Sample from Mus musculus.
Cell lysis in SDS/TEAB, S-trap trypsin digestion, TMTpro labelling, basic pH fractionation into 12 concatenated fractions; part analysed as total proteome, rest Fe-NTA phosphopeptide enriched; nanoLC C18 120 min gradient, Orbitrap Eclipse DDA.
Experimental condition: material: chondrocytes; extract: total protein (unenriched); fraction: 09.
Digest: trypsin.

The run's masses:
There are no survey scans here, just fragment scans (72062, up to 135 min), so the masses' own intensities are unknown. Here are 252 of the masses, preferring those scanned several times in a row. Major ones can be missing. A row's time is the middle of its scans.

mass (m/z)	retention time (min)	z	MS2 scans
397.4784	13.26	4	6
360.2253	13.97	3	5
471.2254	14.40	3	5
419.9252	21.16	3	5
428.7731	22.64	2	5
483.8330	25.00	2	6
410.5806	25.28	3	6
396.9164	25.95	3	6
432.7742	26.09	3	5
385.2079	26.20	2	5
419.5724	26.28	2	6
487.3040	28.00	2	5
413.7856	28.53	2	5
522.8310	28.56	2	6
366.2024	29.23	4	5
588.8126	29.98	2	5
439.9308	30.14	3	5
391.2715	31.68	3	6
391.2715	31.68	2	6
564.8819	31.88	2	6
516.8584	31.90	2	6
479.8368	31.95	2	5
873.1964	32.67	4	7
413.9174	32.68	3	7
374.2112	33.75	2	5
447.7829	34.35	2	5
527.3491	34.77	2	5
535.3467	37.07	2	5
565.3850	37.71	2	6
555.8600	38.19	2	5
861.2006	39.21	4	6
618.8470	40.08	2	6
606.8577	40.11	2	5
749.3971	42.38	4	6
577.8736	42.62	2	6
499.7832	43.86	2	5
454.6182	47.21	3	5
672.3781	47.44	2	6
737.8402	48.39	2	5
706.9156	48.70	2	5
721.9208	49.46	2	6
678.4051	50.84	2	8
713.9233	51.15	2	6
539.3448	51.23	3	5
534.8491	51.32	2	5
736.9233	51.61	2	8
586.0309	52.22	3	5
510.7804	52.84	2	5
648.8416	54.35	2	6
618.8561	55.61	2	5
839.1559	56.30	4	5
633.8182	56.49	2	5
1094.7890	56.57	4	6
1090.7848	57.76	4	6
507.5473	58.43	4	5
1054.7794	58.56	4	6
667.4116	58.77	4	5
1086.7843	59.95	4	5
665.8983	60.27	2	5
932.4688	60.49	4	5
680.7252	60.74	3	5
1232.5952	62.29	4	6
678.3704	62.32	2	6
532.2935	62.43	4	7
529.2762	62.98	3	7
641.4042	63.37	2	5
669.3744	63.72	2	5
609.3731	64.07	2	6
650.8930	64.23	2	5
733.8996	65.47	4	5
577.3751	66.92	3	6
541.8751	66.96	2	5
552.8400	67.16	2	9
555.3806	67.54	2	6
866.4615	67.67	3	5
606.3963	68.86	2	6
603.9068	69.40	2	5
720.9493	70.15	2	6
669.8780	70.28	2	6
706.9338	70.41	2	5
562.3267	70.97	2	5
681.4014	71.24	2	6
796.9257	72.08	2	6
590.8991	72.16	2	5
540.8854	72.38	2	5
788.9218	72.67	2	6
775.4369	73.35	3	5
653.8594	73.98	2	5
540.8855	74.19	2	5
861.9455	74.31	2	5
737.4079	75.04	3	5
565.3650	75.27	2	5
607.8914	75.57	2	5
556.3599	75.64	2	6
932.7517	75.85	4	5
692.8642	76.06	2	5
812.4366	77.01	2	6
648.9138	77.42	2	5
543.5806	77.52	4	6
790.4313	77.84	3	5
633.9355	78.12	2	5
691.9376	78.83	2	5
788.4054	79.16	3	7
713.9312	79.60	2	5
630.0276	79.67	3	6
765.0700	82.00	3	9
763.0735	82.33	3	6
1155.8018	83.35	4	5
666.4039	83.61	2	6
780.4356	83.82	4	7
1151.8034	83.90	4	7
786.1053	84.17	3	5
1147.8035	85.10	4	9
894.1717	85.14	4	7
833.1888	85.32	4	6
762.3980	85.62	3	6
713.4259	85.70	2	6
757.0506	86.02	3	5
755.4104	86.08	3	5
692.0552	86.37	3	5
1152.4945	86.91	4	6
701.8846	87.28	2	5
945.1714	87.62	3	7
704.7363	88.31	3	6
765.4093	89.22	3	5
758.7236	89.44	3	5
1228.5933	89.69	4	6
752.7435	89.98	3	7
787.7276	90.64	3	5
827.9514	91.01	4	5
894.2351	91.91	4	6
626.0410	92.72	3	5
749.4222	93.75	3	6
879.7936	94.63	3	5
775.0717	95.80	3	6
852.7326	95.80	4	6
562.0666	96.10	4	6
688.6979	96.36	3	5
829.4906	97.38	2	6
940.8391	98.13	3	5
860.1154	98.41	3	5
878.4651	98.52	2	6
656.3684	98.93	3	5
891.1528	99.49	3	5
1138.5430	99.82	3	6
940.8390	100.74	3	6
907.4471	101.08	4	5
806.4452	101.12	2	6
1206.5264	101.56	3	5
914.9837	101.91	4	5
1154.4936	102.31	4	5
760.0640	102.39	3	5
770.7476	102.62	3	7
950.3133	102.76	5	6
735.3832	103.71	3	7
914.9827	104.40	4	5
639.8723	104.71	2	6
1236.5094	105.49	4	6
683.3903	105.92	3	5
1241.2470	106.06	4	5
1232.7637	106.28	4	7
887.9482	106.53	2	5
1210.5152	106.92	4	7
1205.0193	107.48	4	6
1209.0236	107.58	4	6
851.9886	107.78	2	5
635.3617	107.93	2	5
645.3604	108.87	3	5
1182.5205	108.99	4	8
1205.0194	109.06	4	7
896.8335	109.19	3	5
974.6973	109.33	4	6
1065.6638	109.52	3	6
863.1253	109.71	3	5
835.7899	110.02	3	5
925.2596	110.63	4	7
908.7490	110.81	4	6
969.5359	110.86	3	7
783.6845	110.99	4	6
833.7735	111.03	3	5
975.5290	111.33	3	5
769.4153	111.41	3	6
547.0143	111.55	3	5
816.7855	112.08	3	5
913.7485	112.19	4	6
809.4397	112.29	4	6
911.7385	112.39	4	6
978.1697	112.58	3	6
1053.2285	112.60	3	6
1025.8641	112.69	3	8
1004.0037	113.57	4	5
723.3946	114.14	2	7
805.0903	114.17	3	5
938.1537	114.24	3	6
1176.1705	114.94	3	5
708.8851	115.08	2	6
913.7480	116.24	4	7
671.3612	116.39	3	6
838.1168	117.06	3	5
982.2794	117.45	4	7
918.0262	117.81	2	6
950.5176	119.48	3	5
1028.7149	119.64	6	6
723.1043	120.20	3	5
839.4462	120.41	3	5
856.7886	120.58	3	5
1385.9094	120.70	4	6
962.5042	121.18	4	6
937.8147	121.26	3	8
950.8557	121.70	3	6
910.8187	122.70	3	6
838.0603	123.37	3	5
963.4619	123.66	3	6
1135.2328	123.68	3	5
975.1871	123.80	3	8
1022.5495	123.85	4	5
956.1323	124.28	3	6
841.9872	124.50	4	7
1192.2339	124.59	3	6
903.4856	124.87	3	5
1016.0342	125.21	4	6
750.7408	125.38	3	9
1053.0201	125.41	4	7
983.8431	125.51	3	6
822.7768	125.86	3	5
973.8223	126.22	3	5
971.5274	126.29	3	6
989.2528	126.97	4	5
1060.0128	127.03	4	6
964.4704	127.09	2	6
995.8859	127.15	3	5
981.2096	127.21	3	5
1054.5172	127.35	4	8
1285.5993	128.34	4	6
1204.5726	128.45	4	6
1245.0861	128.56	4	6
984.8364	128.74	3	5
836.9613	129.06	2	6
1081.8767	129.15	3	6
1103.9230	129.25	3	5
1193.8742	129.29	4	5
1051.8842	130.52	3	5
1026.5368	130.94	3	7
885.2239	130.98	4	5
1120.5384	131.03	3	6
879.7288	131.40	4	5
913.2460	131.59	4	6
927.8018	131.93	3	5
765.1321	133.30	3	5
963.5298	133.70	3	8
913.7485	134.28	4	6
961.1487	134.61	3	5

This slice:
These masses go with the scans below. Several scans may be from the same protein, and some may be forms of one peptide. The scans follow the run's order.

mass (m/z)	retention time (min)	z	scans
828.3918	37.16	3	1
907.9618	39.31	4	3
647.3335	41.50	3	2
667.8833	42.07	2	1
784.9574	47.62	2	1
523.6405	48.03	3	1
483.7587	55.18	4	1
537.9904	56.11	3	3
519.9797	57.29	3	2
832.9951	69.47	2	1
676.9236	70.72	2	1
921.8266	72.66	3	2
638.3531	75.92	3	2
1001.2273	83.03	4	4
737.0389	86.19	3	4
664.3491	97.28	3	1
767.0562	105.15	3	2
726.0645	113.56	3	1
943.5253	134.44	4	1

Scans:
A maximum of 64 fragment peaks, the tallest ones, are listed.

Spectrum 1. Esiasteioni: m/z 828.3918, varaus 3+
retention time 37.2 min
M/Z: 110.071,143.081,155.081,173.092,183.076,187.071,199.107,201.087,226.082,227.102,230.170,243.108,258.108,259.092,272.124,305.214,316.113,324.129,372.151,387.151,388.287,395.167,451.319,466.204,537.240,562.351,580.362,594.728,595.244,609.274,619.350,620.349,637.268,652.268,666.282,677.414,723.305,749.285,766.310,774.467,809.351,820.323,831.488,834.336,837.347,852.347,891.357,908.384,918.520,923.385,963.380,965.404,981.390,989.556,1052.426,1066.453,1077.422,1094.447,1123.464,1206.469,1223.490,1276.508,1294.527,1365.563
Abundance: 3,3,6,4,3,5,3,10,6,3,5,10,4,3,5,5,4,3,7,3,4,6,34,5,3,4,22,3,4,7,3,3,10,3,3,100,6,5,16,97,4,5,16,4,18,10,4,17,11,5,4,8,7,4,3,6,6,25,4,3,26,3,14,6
Proposed peptides:
* NQEAGHEAAGEEAAEASGPPEK(tmtpro), 99%
Protein: Cell growth-regulating nucleolar protein (Lyar, Q08288)
Fragment ions:
110.071  imm H
143.081  internal-AA
155.081  internal-GP
173.092  internal-EA-28
183.076  internal-EA-18
187.071  internal-GE
199.107  internal-PE-28
201.087  internal-EA
226.082  b2-17
227.102  internal-PE
243.108  b2
258.108  internal-QE
259.092  internal-EE
272.124  internal-EAA
305.214  cleaved tag
316.113  internal-GEE
324.129  internal-GHE
372.151  b3
387.151  internal-AGEE
395.167  internal-EAGH
451.319  y1
562.351  y2-18
580.362  y2
609.274  a6
637.268  b6
677.414  y3
749.285  b7-17
766.310  b7
774.467  y4
809.351  a8
820.323  b8-17
831.488  y5
837.347  b8
891.357  b9-17
908.384  b9
918.520  y6
965.404  b10
989.556  y7
1066.453  a11
1077.422  b11-17
1094.447  b11
1206.469  b12-17
1223.490  b12
1276.508  b13-18
1294.527  b13
1365.563  b14

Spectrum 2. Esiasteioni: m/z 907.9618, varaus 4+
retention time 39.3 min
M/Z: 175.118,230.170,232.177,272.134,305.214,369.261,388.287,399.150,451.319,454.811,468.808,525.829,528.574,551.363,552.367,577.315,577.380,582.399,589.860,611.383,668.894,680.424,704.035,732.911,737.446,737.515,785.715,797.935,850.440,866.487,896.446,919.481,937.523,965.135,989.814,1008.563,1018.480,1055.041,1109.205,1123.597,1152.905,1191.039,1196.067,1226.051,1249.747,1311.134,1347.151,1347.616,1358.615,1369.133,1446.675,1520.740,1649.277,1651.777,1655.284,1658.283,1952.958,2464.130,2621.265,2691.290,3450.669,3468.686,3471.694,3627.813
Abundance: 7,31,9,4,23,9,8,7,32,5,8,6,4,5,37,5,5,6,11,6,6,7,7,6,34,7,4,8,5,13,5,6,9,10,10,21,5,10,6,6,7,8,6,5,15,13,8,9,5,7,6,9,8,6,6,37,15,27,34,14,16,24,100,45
Proposed peptides:
* (tmtpro)-K(tmtpro)AQGGQASEEGADRN(deam)GGPGEDAAEGQTK(tmtpro), 98%
Protein: Cell growth-regulating nucleolar protein (Lyar, Q08288)
Fragment ions:
305.214  cleaved tag
369.261  b1(2+)
399.150  internal-PGED
451.319  y1
468.808  b3(2+)
525.829  b5(2+)
552.367  y2
589.860  b6(2+)
668.894  b8(2+)
680.424  y3
737.446  y4
737.515  b1
797.935  b10(2+)
866.487  y5
896.446  y15(2+)
919.481  b13(2+)
937.523  y6
1008.563  y7
1055.041  b15(2+)
1123.597  y8
1226.051  y22(2+)
1249.747  b7
1311.134  b21(2+)
1520.740  y13
2621.265  b21

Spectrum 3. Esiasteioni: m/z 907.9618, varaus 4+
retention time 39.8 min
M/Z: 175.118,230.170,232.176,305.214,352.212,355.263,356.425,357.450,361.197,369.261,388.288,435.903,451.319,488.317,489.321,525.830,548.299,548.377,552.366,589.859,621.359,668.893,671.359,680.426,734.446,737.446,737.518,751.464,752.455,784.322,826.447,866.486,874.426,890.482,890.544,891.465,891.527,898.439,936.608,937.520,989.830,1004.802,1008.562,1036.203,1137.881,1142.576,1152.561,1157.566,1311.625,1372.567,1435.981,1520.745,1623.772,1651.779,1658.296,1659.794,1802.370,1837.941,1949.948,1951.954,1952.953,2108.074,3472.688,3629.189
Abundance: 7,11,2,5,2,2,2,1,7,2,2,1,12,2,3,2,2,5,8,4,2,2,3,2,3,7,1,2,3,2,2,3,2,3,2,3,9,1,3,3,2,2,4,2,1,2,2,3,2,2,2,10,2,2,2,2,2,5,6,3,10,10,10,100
The same precursor as scan 2 and at about the same time. The peaks in common include that scan's y1, y2, y3, y4, y5, y6, y7 and y13.
Proposed peptides:
* (tmtpro)-K(tmtpro)AQGGQASEEGADRN(deam)GGPGEDAAEGQTK(tmtpro), 90%
Protein: Cell growth-regulating nucleolar protein (Lyar, Q08288)
Fragment ions:
305.214  cleaved tag
369.261  b1(2+)
451.319  y1
488.317  b4-18(2+)
525.830  b5(2+)
552.366  y2
589.859  b6(2+)
668.893  b8(2+)
680.426  y3
737.446  y4
737.518  b1
826.447  b11(2+)
866.486  y5
874.426  b21(3+)
936.608  b3
937.520  y6
1008.562  y7
1520.745  y13
1837.941  b13

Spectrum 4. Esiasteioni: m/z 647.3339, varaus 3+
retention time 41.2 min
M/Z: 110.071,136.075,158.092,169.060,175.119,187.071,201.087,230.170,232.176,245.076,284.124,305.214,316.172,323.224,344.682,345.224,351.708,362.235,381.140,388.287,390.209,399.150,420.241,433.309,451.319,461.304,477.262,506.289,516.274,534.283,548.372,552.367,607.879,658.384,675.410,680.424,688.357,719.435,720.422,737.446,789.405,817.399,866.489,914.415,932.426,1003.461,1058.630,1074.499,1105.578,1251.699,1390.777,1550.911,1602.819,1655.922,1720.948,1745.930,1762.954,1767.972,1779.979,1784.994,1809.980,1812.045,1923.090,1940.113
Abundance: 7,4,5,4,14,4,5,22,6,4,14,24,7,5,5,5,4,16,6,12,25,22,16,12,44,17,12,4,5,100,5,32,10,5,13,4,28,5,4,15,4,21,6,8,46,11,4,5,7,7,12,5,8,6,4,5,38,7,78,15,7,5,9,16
Relative to scan 2, the neutral mass is about 1688.84 Da lighter. Recurring here: that scan's y1, y2, y3, y4 and y5. Moved by the same mass: scan 2's b21 to 932.426 (b7 here).
Proposed peptides:
* (tmtpro)-N(deam)GGPGEDAAEGQTK(tmtpro), 99%
Protein: Cell growth-regulating nucleolar protein (Lyar, Q08288)
Fragment ions:
169.060  internal-GE-18
187.071  internal-GE
201.087  internal-AE
245.076  internal-ED
284.124  internal-PGE
305.214  cleaved tag
399.150  internal-PGED
420.241  b1
433.309  y1-18
451.319  y1
477.262  b2
506.289  a3
516.274  b3-18
534.283  b3
552.367  y2
680.424  y3
688.357  b5
719.435  y4-18
720.422  y4-17
737.446  y4
789.405  a6
817.399  b6
866.489  y5
914.415  b7-18
932.426  b7
1003.461  b8
1074.499  b9
1105.578  y8-18

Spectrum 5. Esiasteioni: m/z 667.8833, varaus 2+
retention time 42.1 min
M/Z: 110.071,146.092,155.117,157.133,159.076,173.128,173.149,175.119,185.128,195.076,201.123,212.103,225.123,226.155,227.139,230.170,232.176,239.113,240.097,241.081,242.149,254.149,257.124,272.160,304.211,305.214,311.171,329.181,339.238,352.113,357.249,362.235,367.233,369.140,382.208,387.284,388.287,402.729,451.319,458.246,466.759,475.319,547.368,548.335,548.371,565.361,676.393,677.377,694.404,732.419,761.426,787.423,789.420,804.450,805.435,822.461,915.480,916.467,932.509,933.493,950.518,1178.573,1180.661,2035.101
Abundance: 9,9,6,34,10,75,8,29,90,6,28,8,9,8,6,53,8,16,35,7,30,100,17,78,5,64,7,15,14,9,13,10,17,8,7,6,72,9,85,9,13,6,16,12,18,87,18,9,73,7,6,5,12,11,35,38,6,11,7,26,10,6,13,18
Proposed peptides:
* LASLQQENK(tmtpro), 99%
Protein: Coiled-coil domain-containing protein 6 (Ccdc6, D3YZP9)
Fragment ions:
157.133  a2
159.076  internal-AS
173.128  internal-SL-28
185.128  b2
201.123  internal-SL
242.149  internal-LQ
254.149  b3-18
257.124  internal-QQ
272.160  b3
305.214  cleaved tag
311.171  internal-SLQ-18
329.181  internal-SLQ
367.233  b4-18
402.729  y4-18(2+)
451.319  y1
466.759  y5-18(2+)
548.335  y2-17
565.361  y2
676.393  y3-18
677.377  y3-17
694.404  y3
804.450  y4-18
805.435  y4-17
822.461  y4
932.509  y5-18
933.493  y5-17
950.518  y5

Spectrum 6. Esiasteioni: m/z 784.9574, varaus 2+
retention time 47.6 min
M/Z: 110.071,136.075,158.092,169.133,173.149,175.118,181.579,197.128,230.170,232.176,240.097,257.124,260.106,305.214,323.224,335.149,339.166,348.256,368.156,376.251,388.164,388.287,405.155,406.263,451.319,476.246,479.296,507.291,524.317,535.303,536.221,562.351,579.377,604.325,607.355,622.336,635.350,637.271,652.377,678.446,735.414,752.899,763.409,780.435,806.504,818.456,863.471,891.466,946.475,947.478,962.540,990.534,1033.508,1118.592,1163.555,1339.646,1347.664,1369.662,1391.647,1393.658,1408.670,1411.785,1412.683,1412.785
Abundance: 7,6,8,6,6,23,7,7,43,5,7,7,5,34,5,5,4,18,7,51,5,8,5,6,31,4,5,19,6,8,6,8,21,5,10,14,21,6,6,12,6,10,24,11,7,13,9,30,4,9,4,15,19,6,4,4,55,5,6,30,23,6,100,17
Proposed peptides:
* (tmtpro)-AMQQQVQK(tmtpro), 99%
Protein: Hsp70-binding protein 1 (Hspbp1, Q99P31)
Fragment ions:
305.214  cleaved tag
348.256  a1
376.251  b1
388.164  internal-MQQ
451.319  y1
479.296  a2
507.291  b2
562.351  y2-17
579.377  y2
607.355  a3
635.350  b3
678.446  y3
735.414  a4
763.409  b4
806.504  y4
863.471  a5
891.466  b5
962.540  a6
990.534  b6
1118.592  b7

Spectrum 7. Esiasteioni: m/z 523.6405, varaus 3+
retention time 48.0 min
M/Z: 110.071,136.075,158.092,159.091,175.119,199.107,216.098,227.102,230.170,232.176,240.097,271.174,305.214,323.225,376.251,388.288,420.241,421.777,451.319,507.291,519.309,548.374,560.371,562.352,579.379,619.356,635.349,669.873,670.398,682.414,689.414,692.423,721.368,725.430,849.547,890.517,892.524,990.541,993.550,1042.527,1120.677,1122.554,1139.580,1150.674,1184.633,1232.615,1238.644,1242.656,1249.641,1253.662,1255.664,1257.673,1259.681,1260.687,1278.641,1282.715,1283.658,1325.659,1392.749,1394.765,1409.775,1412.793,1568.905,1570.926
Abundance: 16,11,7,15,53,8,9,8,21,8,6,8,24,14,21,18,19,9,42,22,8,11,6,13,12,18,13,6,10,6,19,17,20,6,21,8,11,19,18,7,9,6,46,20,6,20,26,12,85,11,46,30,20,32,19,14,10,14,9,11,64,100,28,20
The same neutral mass as scan 6, at another charge and at about the same time. Recurring here: scan 6's b1, b2, b3, b6, y1 and y2.
Proposed peptides:
* (tmtpro)-AMQQQVQK(tmtpro), 90%
Protein: Hsp70-binding protein 1 (Hspbp1, Q99P31)
Fragment ions:
305.214  cleaved tag
376.251  b1
451.319  y1
507.291  b2
562.352  y2-17
579.379  y2
635.349  b3
990.541  b6
1568.905  prec

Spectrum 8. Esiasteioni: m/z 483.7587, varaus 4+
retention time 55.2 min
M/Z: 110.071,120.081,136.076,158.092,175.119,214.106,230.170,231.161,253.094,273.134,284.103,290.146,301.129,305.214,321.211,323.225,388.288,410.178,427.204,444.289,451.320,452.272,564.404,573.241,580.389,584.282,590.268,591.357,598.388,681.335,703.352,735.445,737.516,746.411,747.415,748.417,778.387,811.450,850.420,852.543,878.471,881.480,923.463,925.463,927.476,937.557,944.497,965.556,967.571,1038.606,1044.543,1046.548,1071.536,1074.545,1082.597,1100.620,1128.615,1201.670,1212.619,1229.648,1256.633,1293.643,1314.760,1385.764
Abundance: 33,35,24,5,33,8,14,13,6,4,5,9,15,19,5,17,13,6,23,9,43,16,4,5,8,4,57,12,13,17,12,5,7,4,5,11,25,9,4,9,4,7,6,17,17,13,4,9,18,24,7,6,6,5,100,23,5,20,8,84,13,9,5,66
Proposed peptides:
* (tmtpro)-K(tmtpro)DN(deam)DFIYHDR, 99%
Protein: Programmed cell death 6-interacting protein (Pdcd6ip, Q9WU78)
Fragment ions:
110.071  imm H
120.081  imm F
136.076  imm Y
158.092  y1-17
175.119  y1
214.106  y3(2+)
253.094  internal-HD
273.134  internal-YH-28
290.146  y2
301.129  internal-YH
305.214  cleaved tag
410.178  y3-17
427.204  y3
573.241  y4-17
590.268  y4
703.352  y5
737.516  b1
850.420  y6
852.543  b2
967.571  b3
1082.597  b4

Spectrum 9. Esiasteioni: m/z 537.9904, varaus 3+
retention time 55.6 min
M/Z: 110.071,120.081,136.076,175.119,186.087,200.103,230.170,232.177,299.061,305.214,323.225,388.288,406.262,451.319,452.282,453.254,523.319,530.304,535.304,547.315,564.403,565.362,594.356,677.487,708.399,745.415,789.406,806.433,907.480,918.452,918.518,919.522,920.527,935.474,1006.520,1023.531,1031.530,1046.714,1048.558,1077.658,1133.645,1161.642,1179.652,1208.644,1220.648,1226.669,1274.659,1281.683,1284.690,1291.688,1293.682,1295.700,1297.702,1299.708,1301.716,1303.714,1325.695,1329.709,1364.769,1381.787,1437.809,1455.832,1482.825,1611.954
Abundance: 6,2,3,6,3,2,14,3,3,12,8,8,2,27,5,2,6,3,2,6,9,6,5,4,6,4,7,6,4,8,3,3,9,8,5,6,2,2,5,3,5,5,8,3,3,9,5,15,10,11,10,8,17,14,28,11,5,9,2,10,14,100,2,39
Proposed peptides:
* (tmtpro)-TERDELLK(tmtpro), 99%
Protein: Programmed cell death 6-interacting protein (Pdcd6ip, Q9WU78)
Fragment ions:
305.214  cleaved tag
406.262  b1
451.319  y1
535.304  b2
564.403  y2
677.487  y3
789.406  b4-17
806.433  b4
907.480  a5
918.452  b5-17
935.474  b5
1031.530  b6-17
1048.558  b6
1077.658  y6
1133.645  a7
1161.642  b7
1611.954  prec

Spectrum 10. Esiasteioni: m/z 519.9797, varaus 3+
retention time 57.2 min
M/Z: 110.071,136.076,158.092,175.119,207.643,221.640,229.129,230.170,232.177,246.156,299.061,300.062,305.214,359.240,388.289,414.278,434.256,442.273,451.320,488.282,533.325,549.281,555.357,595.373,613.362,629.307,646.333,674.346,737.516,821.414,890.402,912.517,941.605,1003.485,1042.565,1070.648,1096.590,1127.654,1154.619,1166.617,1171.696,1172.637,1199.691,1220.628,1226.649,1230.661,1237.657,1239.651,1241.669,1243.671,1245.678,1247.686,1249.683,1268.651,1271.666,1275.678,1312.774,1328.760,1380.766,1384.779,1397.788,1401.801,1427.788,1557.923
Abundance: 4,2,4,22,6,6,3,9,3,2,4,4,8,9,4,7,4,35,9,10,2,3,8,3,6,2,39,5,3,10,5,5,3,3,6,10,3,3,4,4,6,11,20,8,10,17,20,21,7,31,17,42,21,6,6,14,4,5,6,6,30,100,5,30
Proposed peptides:
* (tmtpro)-K(tmtpro)FGEEIAR, 90%
Protein: Programmed cell death 6-interacting protein (Pdcd6ip, Q9WU78)
Fragment ions:
158.092  y1-17
175.119  y1
229.129  y2-17
246.156  y2
305.214  cleaved tag
359.240  y3
488.282  y4
674.346  y6
737.516  b1
821.414  y7
941.605  b3
1070.648  b4
1171.696  a5
1199.691  b5
1312.774  b6
1557.923  prec

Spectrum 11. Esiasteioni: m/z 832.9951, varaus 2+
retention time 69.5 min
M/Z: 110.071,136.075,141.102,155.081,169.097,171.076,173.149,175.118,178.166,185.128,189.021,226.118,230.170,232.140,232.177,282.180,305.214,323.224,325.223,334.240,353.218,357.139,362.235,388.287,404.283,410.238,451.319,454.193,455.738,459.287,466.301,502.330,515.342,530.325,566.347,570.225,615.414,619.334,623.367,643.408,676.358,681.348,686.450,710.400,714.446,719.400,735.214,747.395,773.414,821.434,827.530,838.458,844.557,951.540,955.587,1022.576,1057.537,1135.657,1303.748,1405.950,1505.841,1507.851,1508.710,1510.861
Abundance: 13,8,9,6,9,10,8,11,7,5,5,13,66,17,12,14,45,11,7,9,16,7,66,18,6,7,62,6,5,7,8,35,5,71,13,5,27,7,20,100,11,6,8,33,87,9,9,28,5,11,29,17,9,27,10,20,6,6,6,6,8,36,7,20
Proposed peptides:
* (tmtpro)-GPALAIQSGDK(tmtpro), 99%
Protein: RNA-binding protein 14 (Rbm14, Q8C2Q3)
Fragment ions:
141.102  internal-PA-28
169.097  internal-PA
185.128  internal-AL
282.180  internal-PAL
305.214  cleaved tag
334.240  a1
353.218  internal-PALA
362.235  b1
451.319  y1
459.287  b2
466.301  internal-PALAI
502.330  a3
530.325  b3
566.347  y2
615.414  a4
623.367  y3
643.408  b4
686.450  a5
710.400  y4
714.446  b5
821.434  y5-17
827.530  b6
838.458  y5
951.540  y6
955.587  b7
1022.576  y7
1135.657  y8
1303.748  y10

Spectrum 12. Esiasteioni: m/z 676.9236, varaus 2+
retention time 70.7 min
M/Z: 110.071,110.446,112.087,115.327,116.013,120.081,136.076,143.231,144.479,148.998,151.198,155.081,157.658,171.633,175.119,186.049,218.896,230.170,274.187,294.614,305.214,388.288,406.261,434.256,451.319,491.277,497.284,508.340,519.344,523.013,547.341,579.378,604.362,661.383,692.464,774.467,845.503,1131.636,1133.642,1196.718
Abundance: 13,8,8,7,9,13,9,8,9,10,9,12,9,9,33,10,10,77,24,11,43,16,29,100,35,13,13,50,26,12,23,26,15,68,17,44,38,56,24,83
Proposed peptides:
* (tmtpro)-EINLAGK(tmtpro), 99%
Protein: CST complex subunit CTC1 (Ctc1, Q5SUQ9)
Fragment ions:
305.214  cleaved tag
406.261  a1
434.256  b1
451.319  y1
508.340  y2
519.344  a2
547.341  b2
579.378  y3
661.383  b3
692.464  y4
774.467  b4
845.503  b5

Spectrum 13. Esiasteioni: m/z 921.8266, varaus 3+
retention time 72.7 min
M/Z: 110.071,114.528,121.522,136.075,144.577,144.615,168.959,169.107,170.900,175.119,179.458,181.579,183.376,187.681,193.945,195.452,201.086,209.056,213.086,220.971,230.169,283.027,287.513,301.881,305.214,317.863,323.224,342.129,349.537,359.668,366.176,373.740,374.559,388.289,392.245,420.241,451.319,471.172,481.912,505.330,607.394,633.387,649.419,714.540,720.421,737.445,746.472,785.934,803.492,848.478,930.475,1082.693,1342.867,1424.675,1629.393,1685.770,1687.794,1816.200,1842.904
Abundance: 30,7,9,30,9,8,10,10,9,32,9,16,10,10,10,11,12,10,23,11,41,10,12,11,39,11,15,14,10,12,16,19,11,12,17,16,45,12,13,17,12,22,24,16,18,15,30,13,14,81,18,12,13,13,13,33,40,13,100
Proposed peptides:
* (tmtpro)-SLQSQPGTQTLAEAEDGPPTK(tmtpro), 90%
Protein: Target of EGR1 protein 1 (Toe1, Q9D2E2)
Fragment ions:
305.214  cleaved tag
373.740  y4(2+)
392.245  b1
451.319  y1
505.330  b2
633.387  b3
649.419  y3
720.421  b4
746.472  y4
803.492  y5
848.478  b5

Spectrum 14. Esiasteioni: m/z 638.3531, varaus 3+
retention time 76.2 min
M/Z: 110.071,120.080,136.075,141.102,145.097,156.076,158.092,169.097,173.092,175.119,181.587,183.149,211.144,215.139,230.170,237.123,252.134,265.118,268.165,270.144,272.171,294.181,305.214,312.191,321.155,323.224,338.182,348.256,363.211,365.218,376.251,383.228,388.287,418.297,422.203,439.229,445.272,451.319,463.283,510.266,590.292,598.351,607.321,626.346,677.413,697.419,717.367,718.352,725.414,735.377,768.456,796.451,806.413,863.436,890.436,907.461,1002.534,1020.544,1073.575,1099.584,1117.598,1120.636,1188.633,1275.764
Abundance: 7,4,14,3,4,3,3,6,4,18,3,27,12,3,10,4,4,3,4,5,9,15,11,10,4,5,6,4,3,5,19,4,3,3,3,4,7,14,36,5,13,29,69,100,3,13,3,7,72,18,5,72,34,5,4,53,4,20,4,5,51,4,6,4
Proposed peptides:
* (tmtpro)-ASYVAPLTAQPATYR, 99%
Protein: RNA-binding protein 14 (Rbm14, Q8C2Q3)
Fragment ions:
136.075  imm Y
141.102  internal-AP-28
145.097  internal-TA-28
158.092  y1-17
169.097  internal-AP
173.092  internal-TA
175.119  y1
183.149  internal-PL-28
211.144  internal-PL
215.139  internal-LT
237.123  internal-TY-28
252.134  internal-PAT-18
265.118  internal-TY
268.165  internal-VAP
270.144  internal-PAT
294.181  internal-PLT-18
305.214  cleaved tag
312.191  internal-PLT
321.155  y2-17
338.182  y2
348.256  a1
376.251  b1
383.228  internal-APLT
422.203  y3-17
439.229  y3
445.272  b2-18
463.283  b2
510.266  y4
590.292  y5-17
598.351  a3
607.321  y5
626.346  b3
697.419  a4
717.367  y6-18
718.352  y6-17
725.414  b4
735.377  y6
768.456  a5
796.451  b5
806.413  y7
890.436  y8-17
907.461  y8
1002.534  y9-18
1020.544  y9
1099.584  y10-18
1117.598  y10
1188.633  y11

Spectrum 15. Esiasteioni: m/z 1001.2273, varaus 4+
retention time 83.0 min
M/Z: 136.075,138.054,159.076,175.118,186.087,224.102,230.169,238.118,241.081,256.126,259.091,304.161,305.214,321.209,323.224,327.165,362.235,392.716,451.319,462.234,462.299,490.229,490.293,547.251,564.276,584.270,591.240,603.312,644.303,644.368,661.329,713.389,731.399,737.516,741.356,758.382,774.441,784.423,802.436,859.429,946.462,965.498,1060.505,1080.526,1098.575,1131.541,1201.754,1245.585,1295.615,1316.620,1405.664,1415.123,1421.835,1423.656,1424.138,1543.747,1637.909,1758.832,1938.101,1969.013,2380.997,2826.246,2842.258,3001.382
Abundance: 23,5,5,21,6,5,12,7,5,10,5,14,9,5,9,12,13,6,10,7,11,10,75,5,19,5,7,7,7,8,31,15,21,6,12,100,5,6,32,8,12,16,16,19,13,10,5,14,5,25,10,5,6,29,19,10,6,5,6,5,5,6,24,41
Proposed peptides:
* (tmtpro)-GQPGSAYDGTGQPSAAYLSMSQGAVANANSTPPPYER, 99%
Protein: RNA-binding protein 14 (Rbm14, Q8C2Q3)
Fragment ions:
136.075  imm Y
159.076  internal-SA
175.118  y1
186.087  internal-GQ
304.161  y2
305.214  cleaved tag
327.165  internal-PSAA
362.235  b1
462.299  a2
490.229  internal-PSAAY
490.293  b2
547.251  y4-17
564.276  y4
584.270  internal-PPPYE
591.240  internal-PGSAYD
603.312  internal-PSAAYL
644.303  y5-17
644.368  b4
661.329  y5
713.389  b5-18
731.399  b5
741.356  y6-17
758.382  y6
774.441  a6
784.423  b6-18
802.436  b6
859.429  y7
946.462  y8
965.498  b7
1060.505  y9
1080.526  b8
1131.541  y10
1245.585  y11
1295.615  b11
1316.620  y12
1405.664  b12-18
1543.747  y15
1758.832  y17

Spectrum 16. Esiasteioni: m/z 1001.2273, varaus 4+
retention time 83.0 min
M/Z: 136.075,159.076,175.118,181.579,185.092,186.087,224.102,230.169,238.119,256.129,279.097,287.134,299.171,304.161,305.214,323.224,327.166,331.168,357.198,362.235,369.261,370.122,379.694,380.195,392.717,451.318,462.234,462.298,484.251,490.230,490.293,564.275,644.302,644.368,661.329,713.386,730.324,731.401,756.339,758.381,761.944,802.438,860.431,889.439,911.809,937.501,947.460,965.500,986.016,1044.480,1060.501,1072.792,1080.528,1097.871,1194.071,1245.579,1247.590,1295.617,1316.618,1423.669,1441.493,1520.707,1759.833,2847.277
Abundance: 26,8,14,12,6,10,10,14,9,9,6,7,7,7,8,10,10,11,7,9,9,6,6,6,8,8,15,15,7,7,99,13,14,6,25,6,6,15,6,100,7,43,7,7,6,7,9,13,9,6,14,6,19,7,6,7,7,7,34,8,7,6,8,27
The same precursor as scan 15 and at about the same time. Shared peaks include that scan's y1, y2, y4, y5, y6, y9, y11 and y12.
Proposed peptides:
* (tmtpro)-GQPGSAYDGTGQPSAAYLSMSQGAVANANSTPPPYER, 99%
Protein: RNA-binding protein 14 (Rbm14, Q8C2Q3)
Fragment ions:
136.075  imm Y
159.076  internal-SA
175.118  y1
185.092  internal-PS
186.087  internal-GQ
238.119  internal-PSA-18
256.129  internal-PSA
279.097  internal-YD
287.134  y2-17
299.171  internal-GAVA
304.161  y2
305.214  cleaved tag
327.166  internal-PSAA
331.168  y5(2+)
362.235  b1
379.694  y6(2+)
462.298  a2
490.230  internal-PSAAY
490.293  b2
564.275  y4
644.302  y5-17
644.368  b4
661.329  y5
713.386  b5-18
731.401  b5
758.381  y6
802.438  b6
937.501  a7
965.500  b7
1060.501  y9
1080.528  b8
1245.579  y11
1295.617  b11
1316.618  y12
1423.669  b12

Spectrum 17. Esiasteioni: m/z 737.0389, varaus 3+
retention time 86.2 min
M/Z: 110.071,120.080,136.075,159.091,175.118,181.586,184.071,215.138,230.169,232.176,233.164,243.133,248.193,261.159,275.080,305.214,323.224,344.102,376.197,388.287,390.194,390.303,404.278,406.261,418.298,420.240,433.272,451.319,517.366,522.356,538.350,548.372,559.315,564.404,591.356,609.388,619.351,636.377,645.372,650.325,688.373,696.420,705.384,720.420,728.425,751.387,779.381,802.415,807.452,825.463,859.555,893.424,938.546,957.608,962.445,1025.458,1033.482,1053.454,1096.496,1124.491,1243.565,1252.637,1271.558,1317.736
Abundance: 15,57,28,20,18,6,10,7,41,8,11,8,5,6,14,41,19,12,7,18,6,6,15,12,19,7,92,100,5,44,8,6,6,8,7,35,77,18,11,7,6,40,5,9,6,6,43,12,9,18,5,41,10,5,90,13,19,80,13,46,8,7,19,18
Proposed peptides:
* (tmtpro)-QWC(cam)NC(cam)AFLESSAK(tmtpro), 99%
Protein: Ras-related protein Rap-1A (Rap1a, P62835)
Fragment ions:
120.080  imm F
159.091  imm W
215.138  internal-LE-28
233.164  internal-FL-28
243.133  internal-LE
261.159  internal-FL
275.080  internal-C(cam)N
305.214  cleaved tag
433.272  b1
451.319  y1
522.356  y2
591.356  a2
609.388  y3
619.351  b2
650.325  y9-17(2+)
696.420  y4
751.387  a3
779.381  b3
807.452  y5-18
825.463  y5
893.424  b4
938.546  y6
1025.458  a5
1053.454  b5
1096.496  a6
1124.491  b6
1243.565  a7
1271.558  b7

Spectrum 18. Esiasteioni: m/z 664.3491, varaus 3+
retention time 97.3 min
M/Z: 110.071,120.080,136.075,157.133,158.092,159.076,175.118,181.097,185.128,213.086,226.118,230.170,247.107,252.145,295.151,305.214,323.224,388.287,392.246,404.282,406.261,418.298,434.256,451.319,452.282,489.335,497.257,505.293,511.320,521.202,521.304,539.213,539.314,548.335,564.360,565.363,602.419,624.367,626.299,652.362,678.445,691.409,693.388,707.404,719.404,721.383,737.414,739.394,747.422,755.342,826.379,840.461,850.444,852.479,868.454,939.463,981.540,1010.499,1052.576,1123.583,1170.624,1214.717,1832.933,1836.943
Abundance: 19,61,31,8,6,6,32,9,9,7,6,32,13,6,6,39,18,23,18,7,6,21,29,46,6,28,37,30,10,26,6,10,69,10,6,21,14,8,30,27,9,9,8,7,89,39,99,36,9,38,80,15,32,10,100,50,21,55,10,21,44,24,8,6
Proposed peptides:
* (tmtpro)-SFPTMLALAEEGQHR, 99%
Protein: CST complex subunit CTC1 (Ctc1, Q5SUQ9)
Fragment ions:
110.071  imm H
120.080  imm F
157.133  internal-LA-28
158.092  y1-17
175.118  y1
185.128  internal-LA
295.151  y2-17
305.214  cleaved tag
392.246  b1
497.257  y4
511.320  a2
521.304  b2-18
539.314  b2
626.299  y5
719.404  b4-18
737.414  b4
755.342  y6
826.379  y7
840.461  a5
850.444  b5-18
868.454  b5
939.463  y8
981.540  b6
1010.499  y9
1052.576  b7
1123.583  y10

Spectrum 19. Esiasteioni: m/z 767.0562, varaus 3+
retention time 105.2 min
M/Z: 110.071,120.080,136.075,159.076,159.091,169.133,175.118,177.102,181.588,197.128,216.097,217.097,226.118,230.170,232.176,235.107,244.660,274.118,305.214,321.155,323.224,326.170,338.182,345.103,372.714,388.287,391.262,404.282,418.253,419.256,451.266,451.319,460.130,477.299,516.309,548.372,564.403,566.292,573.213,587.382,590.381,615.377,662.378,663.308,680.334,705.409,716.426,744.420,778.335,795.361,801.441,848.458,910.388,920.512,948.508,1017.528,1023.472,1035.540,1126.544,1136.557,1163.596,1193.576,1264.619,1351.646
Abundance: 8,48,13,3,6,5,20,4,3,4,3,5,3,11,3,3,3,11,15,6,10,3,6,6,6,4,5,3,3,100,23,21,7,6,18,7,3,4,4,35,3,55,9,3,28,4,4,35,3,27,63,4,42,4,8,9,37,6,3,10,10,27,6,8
Proposed peptides:
* (tmtpro)-NPVEGFSAGLIDDNDLYR, 99%
Protein: Ubiquitin-conjugating enzyme E2 G1 (Ube2g1, P62254)
Fragment ions:
120.080  imm F
136.075  imm Y
159.076  internal-SA
169.133  internal-PV-28
175.118  y1
197.128  internal-PV
216.097  internal-SAG
217.097  internal-FS-18
235.107  internal-FS
305.214  cleaved tag
321.155  y2-17
326.170  internal-PVE
338.182  y2
345.103  internal-DDN
391.262  a1
419.256  b1
451.266  y3
460.130  internal-DDND
516.309  b2
566.292  y4
587.382  a3
615.377  b3
663.308  y5-17
680.334  y5
716.426  a4
744.420  b4
778.335  y6-17
795.361  y6
801.441  b5
910.388  y7
920.512  a6
948.508  b6
1017.528  b7-18
1023.472  y8
1035.540  b7
1136.557  y9
1163.596  b9
1193.576  y10
1264.619  y11
1351.646  y12

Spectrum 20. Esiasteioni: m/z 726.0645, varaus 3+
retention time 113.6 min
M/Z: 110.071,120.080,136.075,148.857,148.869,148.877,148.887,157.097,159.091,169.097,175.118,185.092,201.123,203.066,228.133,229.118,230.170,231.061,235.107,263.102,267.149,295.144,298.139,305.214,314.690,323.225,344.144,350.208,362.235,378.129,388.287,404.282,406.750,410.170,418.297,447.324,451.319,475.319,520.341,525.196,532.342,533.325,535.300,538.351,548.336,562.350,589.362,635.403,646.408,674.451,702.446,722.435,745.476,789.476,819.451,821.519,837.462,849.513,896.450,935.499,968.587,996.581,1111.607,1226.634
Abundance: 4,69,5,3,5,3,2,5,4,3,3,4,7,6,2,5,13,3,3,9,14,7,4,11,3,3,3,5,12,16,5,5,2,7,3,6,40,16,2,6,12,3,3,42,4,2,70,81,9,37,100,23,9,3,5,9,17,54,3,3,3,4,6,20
Proposed peptides:
* (tmtpro)-GIGGIFFDDLDSPSK(tmtpro), 99%
Protein: Oxygen-dependent coproporphyrinogen-III oxidase, mitochondrial (Cpox, P36552)
Fragment ions:
120.080  imm F
157.097  internal-SP-28
185.092  internal-SP
201.123  internal-DL-28
203.066  internal-DS
228.133  internal-IGG
229.118  internal-DL
231.061  internal-DD
235.107  internal-FD-28
263.102  internal-FD
267.149  internal-FF-28
295.144  internal-FF
305.214  cleaved tag
344.144  internal-DDL
362.235  b1
378.129  internal-FDD
410.170  internal-FFD
447.324  a2
451.319  y1
475.319  b2
520.341  y2-18
525.196  internal-FFDD
532.342  b3
538.351  y2
589.362  b4
635.403  y3
674.451  a5
702.446  b5
722.435  y4
819.451  y5-18
821.519  a6
837.462  y5
849.513  b6
968.587  a7
996.581  b7
1111.607  b8
1226.634  b9

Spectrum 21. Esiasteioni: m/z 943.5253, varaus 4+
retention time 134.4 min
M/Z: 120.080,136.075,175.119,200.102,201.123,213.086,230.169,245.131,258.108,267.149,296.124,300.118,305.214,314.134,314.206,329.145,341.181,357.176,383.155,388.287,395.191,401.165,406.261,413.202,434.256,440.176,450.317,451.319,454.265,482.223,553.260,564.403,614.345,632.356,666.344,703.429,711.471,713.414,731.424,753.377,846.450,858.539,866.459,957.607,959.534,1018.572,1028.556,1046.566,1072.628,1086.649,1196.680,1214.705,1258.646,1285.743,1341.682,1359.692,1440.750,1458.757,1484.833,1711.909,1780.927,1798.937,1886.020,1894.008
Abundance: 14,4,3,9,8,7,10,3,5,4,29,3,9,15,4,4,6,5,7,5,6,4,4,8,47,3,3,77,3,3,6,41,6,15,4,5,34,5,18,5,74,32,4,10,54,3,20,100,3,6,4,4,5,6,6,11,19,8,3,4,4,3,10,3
Proposed peptides:
* (tmtpro)-EPTVDISPDTVGTLSLIMLAQAQEVFFLK(tmtpro), 99%
Protein: Programmed cell death 6-interacting protein (Pdcd6ip, Q9WU78)
Fragment ions:
120.080  imm F
200.102  internal-AQ
201.123  internal-TV
213.086  internal-PD
245.131  internal-IM
258.108  internal-QE
296.124  internal-PDT-18
300.118  internal-SPD
305.214  cleaved tag
314.134  internal-PDT
314.206  internal-LSL
329.145  internal-AQE
357.176  internal-QEV
401.165  internal-SPDT
406.261  a1
413.202  internal-PTVD
434.256  b1
451.319  y1
564.403  y2
614.345  b3-18
632.356  b3
703.429  a4
711.471  y3
713.414  b4-18
731.424  b4
846.450  b5
858.539  y4
957.607  y5
959.534  b6
1018.572  a7
1028.556  b7-18
1046.566  b7
1086.649  y6
1214.705  y7
1258.646  b9
1285.743  y8
1341.682  b10-18
1359.692  b10
1440.750  b11-18
1458.757  b11
1484.833  y10
1711.909  b14-18
1798.937  b15-18

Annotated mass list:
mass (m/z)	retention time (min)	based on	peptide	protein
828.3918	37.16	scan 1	NQEAGHEAAGEEAAEASGPPEK(tmtpro)	Lyar
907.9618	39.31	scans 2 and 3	(tmtpro)-K(tmtpro)AQGGQASEEGADRN(deam)GGPGEDAAEGQTK(tmtpro)	Lyar
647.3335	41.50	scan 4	(tmtpro)-N(deam)GGPGEDAAEGQTK(tmtpro)	Lyar
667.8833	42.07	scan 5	LASLQQENK(tmtpro)	Ccdc6
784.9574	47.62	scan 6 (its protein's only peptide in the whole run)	(tmtpro)-AMQQQVQK(tmtpro)	Hspbp1 (rests on one peptide)
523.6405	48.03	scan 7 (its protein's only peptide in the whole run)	(tmtpro)-AMQQQVQK(tmtpro)	Hspbp1 (rests on one peptide)
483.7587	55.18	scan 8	(tmtpro)-K(tmtpro)DN(deam)DFIYHDR	Pdcd6ip
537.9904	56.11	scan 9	(tmtpro)-TERDELLK(tmtpro)	Pdcd6ip
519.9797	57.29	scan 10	(tmtpro)-K(tmtpro)FGEEIAR	Pdcd6ip
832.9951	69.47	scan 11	(tmtpro)-GPALAIQSGDK(tmtpro)	Rbm14
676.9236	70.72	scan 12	(tmtpro)-EINLAGK(tmtpro)	Ctc1
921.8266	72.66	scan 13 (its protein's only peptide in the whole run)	(tmtpro)-SLQSQPGTQTLAEAEDGPPTK(tmtpro)	Toe1 (rests on one peptide)
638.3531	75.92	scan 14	(tmtpro)-ASYVAPLTAQPATYR	Rbm14
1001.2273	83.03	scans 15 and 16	(tmtpro)-GQPGSAYDGTGQPSAAYLSMSQGAVANANSTPPPYER	Rbm14
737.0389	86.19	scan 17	(tmtpro)-QWC(cam)NC(cam)AFLESSAK(tmtpro)	Rap1a
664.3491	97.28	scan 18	(tmtpro)-SFPTMLALAEEGQHR	Ctc1
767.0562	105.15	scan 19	(tmtpro)-NPVEGFSAGLIDDNDLYR	Ube2g1
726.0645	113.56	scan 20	(tmtpro)-GIGGIFFDDLDSPSK(tmtpro)	Cpox
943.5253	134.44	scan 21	(tmtpro)-EPTVDISPDTVGTLSLIMLAQAQEVFFLK(tmtpro)	Pdcd6ip

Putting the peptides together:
- Scans 1, 2, 3 and 4: 3 peptides of Cell growth-regulating nucleolar protein (Lyar, Q08288). These scans cover residues 223-244 and 246-273 of its 388 residues.
- Scans 8, 9, 10 and 21: 4 peptides of Programmed cell death 6-interacting protein (Pdcd6ip, Q9WU78). These scans cover residues 174-202, 269-276, 313-322 and 700-707 of its 869 residues.
- Scans 11, 14, 15 and 16: 3 peptides of RNA-binding protein 14 (Rbm14, Q8C2Q3). These scans cover residues 154-164, 224-238 and 542-578 of its 669 residues.
- Scans 12 and 18: 2 peptides of CST complex subunit CTC1 (Ctc1, Q5SUQ9). These scans cover residues 223-229 and 546-560 of its 1212 residues.